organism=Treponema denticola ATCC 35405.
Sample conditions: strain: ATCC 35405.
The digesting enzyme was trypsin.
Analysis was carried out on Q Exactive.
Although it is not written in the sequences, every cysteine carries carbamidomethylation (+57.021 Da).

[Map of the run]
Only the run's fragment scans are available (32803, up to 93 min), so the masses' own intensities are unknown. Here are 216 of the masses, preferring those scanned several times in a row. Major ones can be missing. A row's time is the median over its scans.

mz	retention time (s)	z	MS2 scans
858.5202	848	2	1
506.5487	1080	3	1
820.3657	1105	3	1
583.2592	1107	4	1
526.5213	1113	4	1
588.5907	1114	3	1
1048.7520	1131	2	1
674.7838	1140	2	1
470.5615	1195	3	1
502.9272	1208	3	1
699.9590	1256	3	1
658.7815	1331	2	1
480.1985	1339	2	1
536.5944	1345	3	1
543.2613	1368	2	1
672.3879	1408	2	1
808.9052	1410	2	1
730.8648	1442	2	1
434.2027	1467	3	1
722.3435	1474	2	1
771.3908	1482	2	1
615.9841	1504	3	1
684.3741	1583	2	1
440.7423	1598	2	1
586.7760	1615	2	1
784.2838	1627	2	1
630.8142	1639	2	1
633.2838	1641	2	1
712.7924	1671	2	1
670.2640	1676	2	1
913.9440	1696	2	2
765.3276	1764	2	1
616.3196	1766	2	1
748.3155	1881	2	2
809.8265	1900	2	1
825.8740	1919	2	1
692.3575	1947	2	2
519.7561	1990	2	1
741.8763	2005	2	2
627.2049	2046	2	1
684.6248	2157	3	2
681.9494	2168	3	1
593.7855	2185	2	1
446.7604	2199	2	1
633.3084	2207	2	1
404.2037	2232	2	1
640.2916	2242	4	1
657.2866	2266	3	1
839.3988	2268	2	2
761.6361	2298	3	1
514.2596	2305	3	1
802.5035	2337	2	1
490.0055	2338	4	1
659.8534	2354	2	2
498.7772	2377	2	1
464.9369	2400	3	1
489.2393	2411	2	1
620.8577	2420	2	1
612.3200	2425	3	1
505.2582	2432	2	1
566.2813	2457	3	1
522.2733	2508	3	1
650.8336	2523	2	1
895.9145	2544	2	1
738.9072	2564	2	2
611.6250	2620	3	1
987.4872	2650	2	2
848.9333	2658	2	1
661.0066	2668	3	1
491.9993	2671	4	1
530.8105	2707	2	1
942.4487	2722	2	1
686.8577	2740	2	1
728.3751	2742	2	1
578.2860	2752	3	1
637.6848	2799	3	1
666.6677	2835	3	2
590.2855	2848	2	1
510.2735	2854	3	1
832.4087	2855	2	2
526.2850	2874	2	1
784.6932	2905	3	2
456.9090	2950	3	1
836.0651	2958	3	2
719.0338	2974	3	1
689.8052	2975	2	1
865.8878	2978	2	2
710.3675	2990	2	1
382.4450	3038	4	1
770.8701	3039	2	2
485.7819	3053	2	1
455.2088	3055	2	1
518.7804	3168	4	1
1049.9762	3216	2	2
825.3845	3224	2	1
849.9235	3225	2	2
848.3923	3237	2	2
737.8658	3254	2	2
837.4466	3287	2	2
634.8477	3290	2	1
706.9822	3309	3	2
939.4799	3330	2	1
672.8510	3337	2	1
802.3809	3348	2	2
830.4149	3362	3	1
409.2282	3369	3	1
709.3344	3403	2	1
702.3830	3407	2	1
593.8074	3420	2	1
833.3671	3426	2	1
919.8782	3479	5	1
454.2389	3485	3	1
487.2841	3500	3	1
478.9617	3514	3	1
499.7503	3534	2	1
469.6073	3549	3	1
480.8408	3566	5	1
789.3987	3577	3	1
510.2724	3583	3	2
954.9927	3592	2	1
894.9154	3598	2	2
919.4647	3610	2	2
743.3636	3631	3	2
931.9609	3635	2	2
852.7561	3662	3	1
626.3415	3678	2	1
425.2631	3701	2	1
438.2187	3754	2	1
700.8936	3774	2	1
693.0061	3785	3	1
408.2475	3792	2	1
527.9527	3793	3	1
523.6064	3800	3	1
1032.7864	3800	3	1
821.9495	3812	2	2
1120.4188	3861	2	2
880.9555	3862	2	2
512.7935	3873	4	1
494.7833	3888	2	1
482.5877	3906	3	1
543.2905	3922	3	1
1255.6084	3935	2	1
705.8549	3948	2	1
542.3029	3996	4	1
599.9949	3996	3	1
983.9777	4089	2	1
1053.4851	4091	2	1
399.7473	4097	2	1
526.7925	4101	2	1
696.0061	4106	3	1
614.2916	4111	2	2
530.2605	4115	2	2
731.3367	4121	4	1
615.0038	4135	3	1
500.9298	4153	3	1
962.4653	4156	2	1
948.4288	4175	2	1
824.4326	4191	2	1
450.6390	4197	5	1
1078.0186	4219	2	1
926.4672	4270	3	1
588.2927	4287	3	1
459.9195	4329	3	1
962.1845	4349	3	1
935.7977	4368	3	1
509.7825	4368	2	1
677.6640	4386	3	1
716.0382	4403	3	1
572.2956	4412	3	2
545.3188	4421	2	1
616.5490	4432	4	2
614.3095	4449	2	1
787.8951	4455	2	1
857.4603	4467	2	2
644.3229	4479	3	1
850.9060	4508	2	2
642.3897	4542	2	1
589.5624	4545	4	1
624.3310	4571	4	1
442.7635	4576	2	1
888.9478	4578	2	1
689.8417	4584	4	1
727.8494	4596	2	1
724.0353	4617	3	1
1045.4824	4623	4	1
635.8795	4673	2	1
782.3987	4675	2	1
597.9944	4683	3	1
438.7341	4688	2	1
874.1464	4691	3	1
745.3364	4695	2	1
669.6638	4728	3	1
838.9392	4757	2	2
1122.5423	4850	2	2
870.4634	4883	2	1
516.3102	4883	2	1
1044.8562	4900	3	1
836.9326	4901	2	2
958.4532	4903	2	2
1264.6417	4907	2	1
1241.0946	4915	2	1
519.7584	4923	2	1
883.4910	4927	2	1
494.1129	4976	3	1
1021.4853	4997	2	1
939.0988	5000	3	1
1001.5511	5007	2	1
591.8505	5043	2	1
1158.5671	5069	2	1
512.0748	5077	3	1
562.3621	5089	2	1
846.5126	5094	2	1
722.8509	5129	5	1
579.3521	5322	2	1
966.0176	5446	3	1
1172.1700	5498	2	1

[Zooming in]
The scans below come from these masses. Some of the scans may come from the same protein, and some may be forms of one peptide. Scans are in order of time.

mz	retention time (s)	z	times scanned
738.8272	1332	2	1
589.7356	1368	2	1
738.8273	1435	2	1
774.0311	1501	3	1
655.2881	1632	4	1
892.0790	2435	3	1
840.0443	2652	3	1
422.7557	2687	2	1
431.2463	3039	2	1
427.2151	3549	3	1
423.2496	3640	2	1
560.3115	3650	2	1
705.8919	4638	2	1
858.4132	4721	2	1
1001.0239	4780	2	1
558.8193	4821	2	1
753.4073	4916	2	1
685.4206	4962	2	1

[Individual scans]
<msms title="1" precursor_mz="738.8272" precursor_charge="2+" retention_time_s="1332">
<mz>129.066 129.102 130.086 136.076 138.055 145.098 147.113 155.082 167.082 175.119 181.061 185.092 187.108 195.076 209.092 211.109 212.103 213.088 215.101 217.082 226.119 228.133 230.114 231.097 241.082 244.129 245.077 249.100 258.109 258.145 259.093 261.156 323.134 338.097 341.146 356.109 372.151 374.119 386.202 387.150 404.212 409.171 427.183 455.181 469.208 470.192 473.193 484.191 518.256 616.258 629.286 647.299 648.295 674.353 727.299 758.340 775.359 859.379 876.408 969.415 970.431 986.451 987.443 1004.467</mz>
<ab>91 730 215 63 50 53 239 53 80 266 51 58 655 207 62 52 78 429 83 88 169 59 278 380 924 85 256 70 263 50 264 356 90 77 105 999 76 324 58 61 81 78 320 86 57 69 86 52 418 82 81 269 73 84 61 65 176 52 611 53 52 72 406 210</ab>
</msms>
Matched peaks: y1-H2O = 129.10, y1-NH3 = 130.09, y1 = 147.11, int(DV-CO) = 187.11, int(QT-H2O) = 212.10, int(DV) = 215.10, int(ED-CO) = 217.08, int(VQ) = 228.13, int(QT) = 230.11, a2 = 231.10, b2-H2O = 241.08, y2-NH3 = 244.13, int(ED) = 245.08, int(QE) = 258.11, b2 = 259.09, y2 = 261.16, b3-H2O = 356.11, int(QEN) = 372.15, b3 = 374.12, y3-H2O = 386.20, int(ENE[+14.0157]) = 387.15, y3 = 404.21, b4-H2O = 455.18, b4 = 473.19, y4 = 518.26, y5-H2O = 629.29, y5 = 647.30, y6-NH3 = 758.34, y6 = 775.36, y7-NH3 = 859.38, y7 = 876.41, y8-H2O = 986.45, y8-NH3 = 987.44, y8 = 1004.47
Top hit: EEDVQTQENE[+14.0157]NK
ID confidence: highly likely

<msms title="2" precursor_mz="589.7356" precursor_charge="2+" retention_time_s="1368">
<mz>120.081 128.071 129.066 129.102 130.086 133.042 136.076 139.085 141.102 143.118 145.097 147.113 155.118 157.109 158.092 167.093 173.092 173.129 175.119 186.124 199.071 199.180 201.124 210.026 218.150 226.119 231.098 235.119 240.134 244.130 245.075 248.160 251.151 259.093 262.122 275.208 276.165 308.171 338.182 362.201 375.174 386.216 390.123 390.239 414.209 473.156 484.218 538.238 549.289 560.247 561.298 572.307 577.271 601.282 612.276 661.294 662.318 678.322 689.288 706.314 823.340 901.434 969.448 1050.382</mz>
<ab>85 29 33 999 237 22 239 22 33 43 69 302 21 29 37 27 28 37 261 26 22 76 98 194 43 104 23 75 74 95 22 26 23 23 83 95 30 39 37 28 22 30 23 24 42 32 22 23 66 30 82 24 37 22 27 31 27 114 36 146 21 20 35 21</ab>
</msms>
Matched peaks: none made
Top hit: no reliable match

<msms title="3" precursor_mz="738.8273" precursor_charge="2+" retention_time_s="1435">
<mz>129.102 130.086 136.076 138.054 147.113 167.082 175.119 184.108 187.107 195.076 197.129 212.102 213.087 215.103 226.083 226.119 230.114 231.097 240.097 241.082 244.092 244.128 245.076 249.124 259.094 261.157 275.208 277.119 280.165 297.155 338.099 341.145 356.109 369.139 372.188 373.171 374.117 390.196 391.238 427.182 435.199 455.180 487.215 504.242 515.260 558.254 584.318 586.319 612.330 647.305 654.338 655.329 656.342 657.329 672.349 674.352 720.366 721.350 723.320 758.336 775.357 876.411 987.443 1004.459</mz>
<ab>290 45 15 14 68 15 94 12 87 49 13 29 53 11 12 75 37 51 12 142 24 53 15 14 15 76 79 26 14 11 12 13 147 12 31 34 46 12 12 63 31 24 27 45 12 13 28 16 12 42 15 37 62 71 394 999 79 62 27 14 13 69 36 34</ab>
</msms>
The same precursor as scan 1, but 2 min later. A modification may sit on another residue here, which would move the fragments between the two sites. Shared peaks include scan 1's b2, b3, y1, y2, y5, y6, y7 and y8.
Matched peaks: y1-H2O = 129.10, y1-NH3 = 130.09, y1 = 147.11, a2 = 231.10, b2-H2O = 241.08, y2-NH3 = 244.13, b2 = 259.09, y2 = 261.16, b3-H2O = 356.11, y3-H2O = 372.19, y3-NH3 = 373.17, b3 = 374.12, y3 = 390.20, b4-H2O = 455.18, y4-NH3 = 487.22, y4 = 504.24, y5 = 647.31, y6-NH3 = 758.34, y6 = 775.36, y7 = 876.41, y8-NH3 = 987.44, y8 = 1004.46
Top hit: EEDVQTQE[+14.0157]NENK
ID confidence: highly likely

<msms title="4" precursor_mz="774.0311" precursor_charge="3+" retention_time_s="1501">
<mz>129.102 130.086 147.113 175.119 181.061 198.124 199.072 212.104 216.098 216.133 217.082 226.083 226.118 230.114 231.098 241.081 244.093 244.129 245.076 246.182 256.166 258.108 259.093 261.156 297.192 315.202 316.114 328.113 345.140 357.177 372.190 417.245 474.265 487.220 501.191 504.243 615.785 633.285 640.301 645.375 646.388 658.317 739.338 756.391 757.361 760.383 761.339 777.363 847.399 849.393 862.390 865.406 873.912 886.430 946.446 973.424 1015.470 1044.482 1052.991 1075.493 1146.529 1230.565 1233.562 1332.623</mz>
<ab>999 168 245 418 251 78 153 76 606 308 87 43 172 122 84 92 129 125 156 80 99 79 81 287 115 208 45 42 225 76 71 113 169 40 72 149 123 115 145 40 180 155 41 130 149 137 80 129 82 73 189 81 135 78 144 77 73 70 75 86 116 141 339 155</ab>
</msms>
Matched peaks: y1-H2O = 129.10, y1-NH3 = 130.09, y1 = 147.11, b2-NH3 = 199.07, b2 = 216.10, y2-NH3 = 244.13, y2 = 261.16, b3-NH3 = 328.11, b3 = 345.14, y3-H2O = 372.19, y4-NH3 = 487.22, int(QENE) = 501.19, y4 = 504.24, b10++ = 615.79, y5 = 633.29, y6 = 761.34, y7 = 862.39, y14-NH3++ = 865.41, y14++ = 873.91, y8-NH3 = 973.42, b10 = 1230.57
Top hit: SQELDKREEDVQTQENENK via the M+1 peak
ID confidence: almost certain

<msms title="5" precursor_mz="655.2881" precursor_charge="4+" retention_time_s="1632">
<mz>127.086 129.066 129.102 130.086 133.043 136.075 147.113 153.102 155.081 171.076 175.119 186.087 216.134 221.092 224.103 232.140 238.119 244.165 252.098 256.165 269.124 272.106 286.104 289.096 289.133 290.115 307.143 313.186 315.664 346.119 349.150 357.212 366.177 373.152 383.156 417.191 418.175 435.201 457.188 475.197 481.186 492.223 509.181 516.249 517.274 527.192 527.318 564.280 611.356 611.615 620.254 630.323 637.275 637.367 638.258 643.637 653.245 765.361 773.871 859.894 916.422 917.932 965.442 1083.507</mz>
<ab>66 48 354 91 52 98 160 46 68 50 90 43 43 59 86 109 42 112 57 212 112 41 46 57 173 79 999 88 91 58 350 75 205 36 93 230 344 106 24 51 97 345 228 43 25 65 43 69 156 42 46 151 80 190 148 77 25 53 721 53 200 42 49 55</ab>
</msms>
Matched peaks: none made
Top hit: no reliable match

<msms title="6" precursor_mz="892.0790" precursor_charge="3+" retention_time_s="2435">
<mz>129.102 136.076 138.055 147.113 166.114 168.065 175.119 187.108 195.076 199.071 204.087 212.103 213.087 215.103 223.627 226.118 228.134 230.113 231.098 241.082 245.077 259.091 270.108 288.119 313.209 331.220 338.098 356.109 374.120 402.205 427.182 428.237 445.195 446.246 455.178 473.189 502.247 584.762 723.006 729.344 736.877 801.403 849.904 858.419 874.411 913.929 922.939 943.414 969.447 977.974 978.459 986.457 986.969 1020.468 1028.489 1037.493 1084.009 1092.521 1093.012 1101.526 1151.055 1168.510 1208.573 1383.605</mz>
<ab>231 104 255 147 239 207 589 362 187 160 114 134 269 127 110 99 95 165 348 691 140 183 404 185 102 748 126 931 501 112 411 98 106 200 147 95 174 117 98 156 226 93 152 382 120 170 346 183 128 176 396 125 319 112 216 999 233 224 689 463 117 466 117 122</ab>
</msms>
Against scan 1, this peptide measures about 1197.58 Da heavier. Shared peaks include scan 1's b2, b3 and b4.
Matched peaks: y2++ = 166.11, y1 = 175.12, int(DV-CO) = 187.11, int(QT-H2O) = 212.10, int(DV) = 215.10, y3++ = 223.63, int(VQ) = 228.13, int(QT) = 230.11, a2 = 231.10, b2-H2O = 241.08, int(ED) = 245.08, b2 = 259.09, y2-H2O = 313.21, y2 = 331.22, b3-H2O = 356.11, b3 = 374.12, y6++ = 402.21, y3-H2O = 428.24, a4 = 445.20, y3 = 446.25, b4-H2O = 455.18, b4 = 473.19, y8++ = 502.25, y12++ = 736.88, y13++ = 801.40, y14-NH3++ = 849.90, y14++ = 858.42, y15-H2O++ = 913.93, y15++ = 922.94, y16-H2O++ = 977.97, y16-NH3++ = 978.46, y8-NH3 = 986.46, y16++ = 986.97, y17-H2O++ = 1028.49, y17++ = 1037.49, y18-H2O++ = 1092.52, y18-NH3++ = 1093.01, y18++ = 1101.53, y19++ = 1151.06, y20++ = 1208.57
Top hit: EEDVQTQENENKQVAEELDDRR
ID confidence: almost certain

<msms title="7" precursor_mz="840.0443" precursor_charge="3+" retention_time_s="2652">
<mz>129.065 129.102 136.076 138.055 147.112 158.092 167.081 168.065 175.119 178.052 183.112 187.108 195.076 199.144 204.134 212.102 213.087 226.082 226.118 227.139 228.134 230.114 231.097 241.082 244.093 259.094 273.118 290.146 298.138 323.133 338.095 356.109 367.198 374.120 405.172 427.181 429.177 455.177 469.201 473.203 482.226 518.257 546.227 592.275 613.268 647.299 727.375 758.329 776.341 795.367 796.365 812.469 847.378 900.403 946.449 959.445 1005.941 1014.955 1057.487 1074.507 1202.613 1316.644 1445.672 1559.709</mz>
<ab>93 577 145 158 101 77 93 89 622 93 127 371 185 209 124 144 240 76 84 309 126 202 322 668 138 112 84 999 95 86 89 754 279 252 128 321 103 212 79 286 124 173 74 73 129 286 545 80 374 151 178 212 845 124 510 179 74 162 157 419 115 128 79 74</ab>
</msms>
Relative to scan 6, the neutral mass is about 156.10 Da lighter. The peaks in common include scan 6's b2, b3 and y1. Moved by the same mass, divided by the ion's charge: that scan's y3 to 290.15 (y2 here), y17++ to 959.45 (y16++ here).
Matched peaks: y1-NH3 = 158.09, y1 = 175.12, int(QT-H2O) = 212.10, int(EN-H2O) = 226.08, int(VQ) = 228.13, int(QT) = 230.11, a2 = 231.10, b2-H2O = 241.08, int(EN) = 244.09, b2 = 259.09, y2-NH3 = 273.12, y2 = 290.15, b3-H2O = 356.11, b3 = 374.12, y3 = 405.17, b4-H2O = 455.18, y4 = 518.26, y5 = 647.30, y6-H2O = 758.33, y6 = 776.34, y7 = 847.38, y15-NH3++ = 900.40, y8 = 946.45, y16++ = 959.45, y17-NH3++ = 1014.96, b18++ = 1057.49, y9 = 1074.51, y10 = 1202.61, y11 = 1316.64, y12 = 1445.67
Top hit: EEDVQTQENENKQVAEELDDR
ID confidence: almost certain

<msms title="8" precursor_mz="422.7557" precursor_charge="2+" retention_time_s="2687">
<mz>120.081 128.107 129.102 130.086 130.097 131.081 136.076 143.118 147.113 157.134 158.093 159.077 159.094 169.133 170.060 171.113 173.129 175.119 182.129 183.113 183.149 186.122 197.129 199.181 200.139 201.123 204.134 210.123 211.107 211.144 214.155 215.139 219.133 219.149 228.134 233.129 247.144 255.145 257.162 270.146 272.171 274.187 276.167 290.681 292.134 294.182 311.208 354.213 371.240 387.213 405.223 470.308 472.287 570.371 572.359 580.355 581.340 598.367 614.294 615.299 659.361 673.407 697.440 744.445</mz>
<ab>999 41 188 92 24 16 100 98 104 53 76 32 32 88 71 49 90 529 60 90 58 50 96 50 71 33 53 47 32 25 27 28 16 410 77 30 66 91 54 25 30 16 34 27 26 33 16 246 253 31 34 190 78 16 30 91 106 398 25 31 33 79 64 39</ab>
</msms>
Matched peaks: F immonium = 120.08, y1-NH3 = 158.09, int(VP-CO) = 169.13, y1 = 175.12, int(VP) = 197.13, int(VQ-CO) = 200.14, a2 = 219.15, int(VQ) = 228.13, b2 = 247.14, y2-NH3 = 257.16, y2 = 274.19, y3-NH3 = 354.21, y3 = 371.24, y4 = 470.31, y5-NH3 = 581.34, y5 = 598.37, y6 = 697.44
Top hit: FVQVPVR
ID confidence: almost certain

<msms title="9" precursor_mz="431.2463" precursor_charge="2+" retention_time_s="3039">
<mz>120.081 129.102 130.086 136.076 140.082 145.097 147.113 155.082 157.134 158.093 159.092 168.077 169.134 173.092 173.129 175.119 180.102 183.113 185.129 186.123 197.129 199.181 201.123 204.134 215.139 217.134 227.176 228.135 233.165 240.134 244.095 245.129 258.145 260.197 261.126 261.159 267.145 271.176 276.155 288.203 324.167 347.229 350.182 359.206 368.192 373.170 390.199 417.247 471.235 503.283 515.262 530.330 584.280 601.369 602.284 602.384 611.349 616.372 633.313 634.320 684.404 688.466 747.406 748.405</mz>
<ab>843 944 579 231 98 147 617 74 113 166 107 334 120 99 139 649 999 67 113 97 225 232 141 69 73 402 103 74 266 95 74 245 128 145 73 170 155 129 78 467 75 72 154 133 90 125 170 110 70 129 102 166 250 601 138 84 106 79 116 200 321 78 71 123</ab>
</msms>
Matched peaks: y1-NH3 = 158.09, y1 = 175.12, b2-CH4SO = 197.13, b2 = 261.13, y2-NH3 = 271.18, y2 = 288.20, y3 = 417.25, y4 = 530.33, y5 = 601.37, y6-CH4SO = 684.40, y6 = 748.41
Top hit: LM[+15.9949]ALELR
ID confidence: almost certain

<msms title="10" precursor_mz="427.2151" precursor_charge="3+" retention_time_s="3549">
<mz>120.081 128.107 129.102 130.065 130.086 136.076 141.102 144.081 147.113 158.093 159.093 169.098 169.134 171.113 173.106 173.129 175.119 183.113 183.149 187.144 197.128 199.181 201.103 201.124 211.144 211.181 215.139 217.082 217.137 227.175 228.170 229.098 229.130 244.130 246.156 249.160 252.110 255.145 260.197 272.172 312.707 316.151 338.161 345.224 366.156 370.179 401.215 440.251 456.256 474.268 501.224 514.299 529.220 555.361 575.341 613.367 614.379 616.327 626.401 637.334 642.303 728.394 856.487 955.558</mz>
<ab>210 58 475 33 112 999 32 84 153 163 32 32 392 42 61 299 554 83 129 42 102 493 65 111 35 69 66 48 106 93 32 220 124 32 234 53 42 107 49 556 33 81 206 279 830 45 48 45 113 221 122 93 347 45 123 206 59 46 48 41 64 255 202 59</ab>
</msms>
Matched peaks: none made
Top hit: none found
Some peaks fit a peptide that may have been co-isolated: IIPVKDVLEPR (3+), giving y1 = 175.12, b2 = 227.18, y2 = 272.17, y3 = 401.22, y4 = 514.30, y5 = 613.37, y6 = 728.39, y7 = 856.49, y8 = 955.56

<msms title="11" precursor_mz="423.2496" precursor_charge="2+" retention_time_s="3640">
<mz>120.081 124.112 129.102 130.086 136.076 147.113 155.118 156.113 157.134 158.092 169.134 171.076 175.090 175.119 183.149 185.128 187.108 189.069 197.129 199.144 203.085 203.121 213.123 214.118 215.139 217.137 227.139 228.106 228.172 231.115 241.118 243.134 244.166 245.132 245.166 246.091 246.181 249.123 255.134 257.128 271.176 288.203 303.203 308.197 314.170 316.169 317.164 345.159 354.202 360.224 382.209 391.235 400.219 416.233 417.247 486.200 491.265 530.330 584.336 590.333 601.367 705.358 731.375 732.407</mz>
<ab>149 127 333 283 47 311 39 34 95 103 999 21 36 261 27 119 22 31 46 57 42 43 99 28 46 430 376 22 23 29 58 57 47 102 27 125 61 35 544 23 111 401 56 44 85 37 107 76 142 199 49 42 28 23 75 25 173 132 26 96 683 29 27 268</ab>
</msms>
Against scan 9, this peptide measures about 15.99 Da lighter. The peaks in common include that scan's y1, y2, y3, y4 and y5. Shifted by that mass: that scan's b2 to 245.13, y6 to 732.41.
Matched peaks: y1-NH3 = 158.09, y1 = 175.12, a2 = 217.14, b2 = 245.13, y2-NH3 = 271.18, y2 = 288.20, int(ALE) = 314.17, b3 = 316.17, y3-NH3 = 400.22, y3 = 417.25, y4 = 530.33, y5-NH3 = 584.34, y5 = 601.37, y6 = 732.41
Top hit: LMALELR
ID confidence: almost certain

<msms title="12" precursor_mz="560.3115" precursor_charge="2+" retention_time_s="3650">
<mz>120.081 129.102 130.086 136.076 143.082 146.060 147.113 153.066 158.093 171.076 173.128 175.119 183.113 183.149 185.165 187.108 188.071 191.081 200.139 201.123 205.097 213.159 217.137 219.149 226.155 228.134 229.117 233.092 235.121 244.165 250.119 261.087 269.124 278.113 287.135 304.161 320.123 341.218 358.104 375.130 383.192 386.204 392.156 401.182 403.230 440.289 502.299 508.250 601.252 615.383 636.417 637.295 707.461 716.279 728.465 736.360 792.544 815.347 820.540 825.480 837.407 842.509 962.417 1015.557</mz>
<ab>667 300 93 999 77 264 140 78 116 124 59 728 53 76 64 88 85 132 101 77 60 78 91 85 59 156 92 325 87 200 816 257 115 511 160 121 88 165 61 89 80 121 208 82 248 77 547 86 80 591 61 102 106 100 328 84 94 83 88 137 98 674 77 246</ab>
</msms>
Matched peaks: Y immonium = 136.08, y1-NH3 = 158.09, y1 = 175.12, int(LV-CO) = 185.17, int(NL-CO) = 200.14, int(VE-CO) = 201.12, int(LV) = 213.16, int(NL) = 228.13, int(VE) = 229.12, a2 = 250.12, b2-NH3 = 261.09, b2 = 278.11, y2-NH3 = 287.14, y2 = 304.16, int(NLL) = 341.22, b3-NH3 = 375.13, y3-NH3 = 386.20, b3 = 392.16, y3 = 403.23, int(NLLV) = 440.29, y4 = 502.30, y5 = 615.38, y6 = 728.47, y7-NH3 = 825.48, y7 = 842.51
Top hit: NYNLLVVER
ID confidence: almost certain

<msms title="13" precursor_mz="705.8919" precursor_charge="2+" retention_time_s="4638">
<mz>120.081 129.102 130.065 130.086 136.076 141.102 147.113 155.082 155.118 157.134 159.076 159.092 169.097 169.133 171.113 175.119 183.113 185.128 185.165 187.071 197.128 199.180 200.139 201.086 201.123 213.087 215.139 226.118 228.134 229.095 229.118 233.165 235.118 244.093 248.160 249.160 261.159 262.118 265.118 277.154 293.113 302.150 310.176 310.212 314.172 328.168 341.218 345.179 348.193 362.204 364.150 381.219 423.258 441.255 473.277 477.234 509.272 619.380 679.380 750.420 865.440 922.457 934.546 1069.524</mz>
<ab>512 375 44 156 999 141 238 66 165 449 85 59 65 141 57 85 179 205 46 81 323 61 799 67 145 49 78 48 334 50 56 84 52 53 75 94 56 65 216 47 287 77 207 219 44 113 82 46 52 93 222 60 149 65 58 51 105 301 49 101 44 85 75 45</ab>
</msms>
Matched peaks: y1-H2O = 129.10, y1-NH3 = 130.09, Y immonium = 136.08, y1 = 147.11, a2 = 157.13, b2 = 185.13, y2 = 310.18, int(PVI) = 310.21, int(EAL) = 314.17, int(MPV) = 328.17, b3 = 348.19, int(YEA) = 364.15, y3 = 423.26, int(LMPV) = 441.26, int(PVIY) = 473.28, b4 = 477.23, y5 = 619.38, y6 = 750.42, y8 = 934.55
Top hit: AIYEALMPVIYK
ID confidence: almost certain

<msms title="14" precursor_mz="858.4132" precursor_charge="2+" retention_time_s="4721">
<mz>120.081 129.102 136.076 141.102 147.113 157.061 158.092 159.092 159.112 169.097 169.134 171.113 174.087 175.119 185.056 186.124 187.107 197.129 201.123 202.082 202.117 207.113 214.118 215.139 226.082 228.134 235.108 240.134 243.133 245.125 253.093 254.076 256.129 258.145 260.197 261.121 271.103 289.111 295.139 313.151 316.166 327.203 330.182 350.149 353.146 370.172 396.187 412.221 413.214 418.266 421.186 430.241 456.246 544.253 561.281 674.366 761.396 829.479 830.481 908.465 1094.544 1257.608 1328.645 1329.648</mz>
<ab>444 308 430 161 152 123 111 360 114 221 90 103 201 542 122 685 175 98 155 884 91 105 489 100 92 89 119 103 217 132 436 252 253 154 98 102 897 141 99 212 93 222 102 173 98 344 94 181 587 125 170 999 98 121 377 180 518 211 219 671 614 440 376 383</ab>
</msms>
Matched peaks: F immonium = 120.08, Y immonium = 136.08, int(PA-CO) = 141.10, y1-NH3 = 158.09, W immonium = 159.09, int(SV-CO) = 159.11, int(PA) = 169.10, int(VA) = 171.11, a2 = 174.09, y1 = 175.12, b2-NH3 = 185.06, int(SV) = 187.11, int(SL) = 201.12, b2 = 202.08, int(AY-CO) = 207.11, int(AY) = 235.11, int(SVA-H2O) = 240.13, y2-NH3 = 245.13, int(PAS) = 256.13, int(SVA) = 258.15, a3 = 261.12, b3-H2O = 271.10, b3 = 289.11, int(YW) = 350.15, b4-H2O = 370.17, y4-NH3 = 413.21, int(AYW) = 421.19, y4 = 430.24, y5-NH3 = 544.25, y5 = 561.28, y6 = 674.37, y7 = 761.40, y8 = 908.47, y9 = 1094.54, y10 = 1257.61, y11 = 1328.65, y11 isotope = 1329.65
Top hit: NSSVAYWFSLMPASR
ID confidence: almost certain
Likely interfering peptide: NVLELGFLPSQVSALK (2+), giving y1 = 147.11, b2 = 214.12, y2 = 260.20, b3 = 327.20, y4 = 418.27, b4 = 456.25, y8 = 829.48

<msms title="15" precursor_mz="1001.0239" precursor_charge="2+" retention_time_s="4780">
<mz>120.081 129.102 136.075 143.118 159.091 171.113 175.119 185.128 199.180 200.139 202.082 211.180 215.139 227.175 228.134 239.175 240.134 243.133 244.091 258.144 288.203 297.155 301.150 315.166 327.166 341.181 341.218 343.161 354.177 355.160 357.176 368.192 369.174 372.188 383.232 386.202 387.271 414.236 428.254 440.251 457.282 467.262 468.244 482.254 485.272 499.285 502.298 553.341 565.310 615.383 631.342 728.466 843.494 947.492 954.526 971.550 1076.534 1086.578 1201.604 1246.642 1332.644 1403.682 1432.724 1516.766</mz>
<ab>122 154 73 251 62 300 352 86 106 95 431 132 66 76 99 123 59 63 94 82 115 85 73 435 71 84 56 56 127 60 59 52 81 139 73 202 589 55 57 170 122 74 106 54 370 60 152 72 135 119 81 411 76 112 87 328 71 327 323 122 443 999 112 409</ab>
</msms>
Matched peaks: a2 = 143.12, b2 = 171.11, y1 = 175.12, int(IA) = 185.13, int(LI-CO) = 199.18, int(NL-CO) = 200.14, int(SN) = 202.08, int(LI) = 227.18, int(NL) = 228.13, b3-H2O = 240.13, int(DQ) = 244.09, b3 = 258.14, y2 = 288.20, int(SNL-H2O) = 297.16, int(VSN) = 301.15, int(SNL) = 315.17, int(NLI) = 341.22, b4-H2O = 354.18, b4-NH3 = 355.16, int(QDI) = 357.18, b4 = 372.19, y3 = 387.27, int(VSNL) = 414.24, b5-H2O = 467.26, b5-NH3 = 468.24, b5 = 485.27, y4 = 502.30, y5 = 615.38, y6 = 728.47, y7 = 843.49, y8-NH3 = 954.53, y8 = 971.55, y9 = 1086.58, y10 = 1201.60, y11 = 1332.64, y12 = 1403.68, y13 = 1516.77
Top hit: AVSNLIAMDDQDIIDVLR
ID confidence: almost certain

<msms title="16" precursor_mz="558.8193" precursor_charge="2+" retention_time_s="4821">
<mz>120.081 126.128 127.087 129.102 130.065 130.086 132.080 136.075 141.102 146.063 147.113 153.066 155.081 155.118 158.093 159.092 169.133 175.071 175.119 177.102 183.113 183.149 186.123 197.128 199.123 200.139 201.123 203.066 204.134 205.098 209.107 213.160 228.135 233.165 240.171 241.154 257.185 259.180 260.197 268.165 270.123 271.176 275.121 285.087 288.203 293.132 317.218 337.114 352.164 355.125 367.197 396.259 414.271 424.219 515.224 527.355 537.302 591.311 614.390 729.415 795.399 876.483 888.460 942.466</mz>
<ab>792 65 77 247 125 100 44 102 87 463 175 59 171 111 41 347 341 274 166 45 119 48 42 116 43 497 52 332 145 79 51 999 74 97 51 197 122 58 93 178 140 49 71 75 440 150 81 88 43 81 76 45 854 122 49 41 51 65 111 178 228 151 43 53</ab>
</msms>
Matched peaks: none made
Top hit: no reliable match

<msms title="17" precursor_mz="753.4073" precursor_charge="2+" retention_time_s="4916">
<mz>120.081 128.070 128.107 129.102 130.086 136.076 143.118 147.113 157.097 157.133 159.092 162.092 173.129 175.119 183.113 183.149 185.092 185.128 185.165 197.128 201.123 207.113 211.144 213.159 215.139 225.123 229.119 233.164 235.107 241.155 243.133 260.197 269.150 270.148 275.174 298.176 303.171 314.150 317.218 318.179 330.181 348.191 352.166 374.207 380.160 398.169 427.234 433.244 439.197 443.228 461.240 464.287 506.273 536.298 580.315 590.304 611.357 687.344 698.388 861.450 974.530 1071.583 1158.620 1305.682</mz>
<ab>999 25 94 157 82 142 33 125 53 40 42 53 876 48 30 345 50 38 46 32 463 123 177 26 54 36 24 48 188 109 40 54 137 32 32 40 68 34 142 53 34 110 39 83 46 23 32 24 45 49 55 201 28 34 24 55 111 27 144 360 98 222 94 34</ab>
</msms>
Matched peaks: F immonium = 120.08, y1-H2O = 129.10, y1-NH3 = 130.09, Y immonium = 136.08, y1 = 147.11, int(SP-CO) = 157.10, a2 = 173.13, b2-H2O = 183.11, int(PI-CO) = 183.15, int(SP) = 185.09, b2 = 201.12, int(FS-CO) = 207.11, int(PI) = 211.14, int(FS) = 235.11, y2 = 260.20, int(SPI) = 298.18, y3 = 317.22, int(FGL) = 318.18, b3-H2O = 330.18, b3 = 348.19, int(FFG) = 352.17, int(PIY) = 374.21, int(YSF-H2O) = 380.16, int(YSF) = 398.17, int(SFFG) = 439.20, int(SPIY) = 461.24, y4 = 464.29, y9++ = 536.30, y5 = 611.36, y6 = 698.39, y7 = 861.45, y8 = 974.53, y9 = 1071.58, y10 = 1158.62, y11 = 1305.68
Top hit: SLFSPIYSFFGLK
ID confidence: almost certain

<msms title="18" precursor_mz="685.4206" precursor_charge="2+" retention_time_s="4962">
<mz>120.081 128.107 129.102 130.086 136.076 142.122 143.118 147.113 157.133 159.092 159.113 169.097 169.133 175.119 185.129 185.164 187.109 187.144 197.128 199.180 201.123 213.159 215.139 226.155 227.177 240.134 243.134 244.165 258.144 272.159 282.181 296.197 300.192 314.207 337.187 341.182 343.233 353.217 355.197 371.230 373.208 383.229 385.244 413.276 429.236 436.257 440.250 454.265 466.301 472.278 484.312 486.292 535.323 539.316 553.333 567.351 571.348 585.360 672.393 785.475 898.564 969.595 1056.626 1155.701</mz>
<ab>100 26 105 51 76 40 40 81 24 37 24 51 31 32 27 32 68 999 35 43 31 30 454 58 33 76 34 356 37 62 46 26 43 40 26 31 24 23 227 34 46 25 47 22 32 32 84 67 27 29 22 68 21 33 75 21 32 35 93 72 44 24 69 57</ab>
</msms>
Matched peaks: y1-H2O = 129.10, y1-NH3 = 130.09, y1 = 147.11, int(AL-CO) = 157.13, int(VS-CO) = 159.11, int(VS-H2O) = 169.10, int(AL) = 185.13, int(IV-CO) = 185.16, int(VS) = 187.11, a2 = 187.14, b2-H2O = 197.13, int(LL-CO) = 199.18, int(LS) = 201.12, int(IV) = 213.16, b2 = 215.14, y2-H2O = 226.16, int(LL) = 227.18, int(VSA-H2O) = 240.13, int(LE) = 243.13, y2 = 244.17, int(VSA) = 258.14, int(SAL) = 272.16, int(IVS-H2O) = 282.18, b3-H2O = 296.20, int(IVS) = 300.19, b3 = 314.21, y3-H2O = 355.20, int(IVSA) = 371.23, y3 = 373.21, b4-H2O = 383.23, int(SALL) = 385.24, int(LLSV) = 413.28, int(SVLE) = 429.24, b5-H2O = 454.27, b5 = 472.28, y4 = 486.29, b6-H2O = 567.35, b6 = 585.36, y6 = 672.39, b8 = 785.48, y8 = 898.56, y9 = 969.60, y10 = 1056.63, y11 = 1155.70
Top hit: TIVSALLSVLEPK
ID confidence: almost certain

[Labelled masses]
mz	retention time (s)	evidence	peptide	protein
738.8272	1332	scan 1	EEDVQTQENE[+14.0157]NK	Flagellar protein FlbB (Q73N22)
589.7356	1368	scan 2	unknown	-
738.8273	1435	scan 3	EEDVQTQE[+14.0157]NENK	Flagellar protein FlbB (Q73N22)
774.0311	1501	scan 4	SQELDKREEDVQTQENENK via the M+1 peak	Flagellar protein FlbB (Q73N22)
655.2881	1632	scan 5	unknown	-
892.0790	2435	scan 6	EEDVQTQENENKQVAEELDDRR	Flagellar protein FlbB (Q73N22)
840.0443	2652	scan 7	EEDVQTQENENKQVAEELDDR	Flagellar protein FlbB (Q73N22)
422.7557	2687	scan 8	FVQVPVR	TDE_1278
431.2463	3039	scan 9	LM[+15.9949]ALELR	Flagellar protein FlbB (Q73N22)
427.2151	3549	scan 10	unknown	-
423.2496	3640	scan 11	LMALELR	Flagellar protein FlbB (Q73N22)
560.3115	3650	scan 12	NYNLLVVER	Flagellar protein FlbB (Q73N22)
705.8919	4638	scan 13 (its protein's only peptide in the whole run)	AIYEALMPVIYK	RNA polymerase sigma-24 factor, putative (Q73RJ7) (rests on one peptide)
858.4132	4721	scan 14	NSSVAYWFSLMPASR	Flagellar protein FlbB (Q73N22)
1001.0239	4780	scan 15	AVSNLIAMDDQDIIDVLR	Flagellar protein FlbB (Q73N22)
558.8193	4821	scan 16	unknown	-
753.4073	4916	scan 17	SLFSPIYSFFGLK	Flagellar protein FlbB (Q73N22)
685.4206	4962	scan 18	TIVSALLSVLEPK	TDE_1278

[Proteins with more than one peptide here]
- Scans 1, 3, 4, 6, 7, 9, 11, 12, 14, 15 and 17: 9 peptides of Flagellar protein FlbB (TDE_1334, Q73N22). These scans cover residues 46-58, 83-118, 127-135, 157-174 and 186-200 of its 216 residues.
- Scans 8 and 18: 2 peptides of UPF0340 protein TDE_1278 (TDE_1278, Q73N77). These scans cover residues 57-69 and 148-154 of its 186 residues.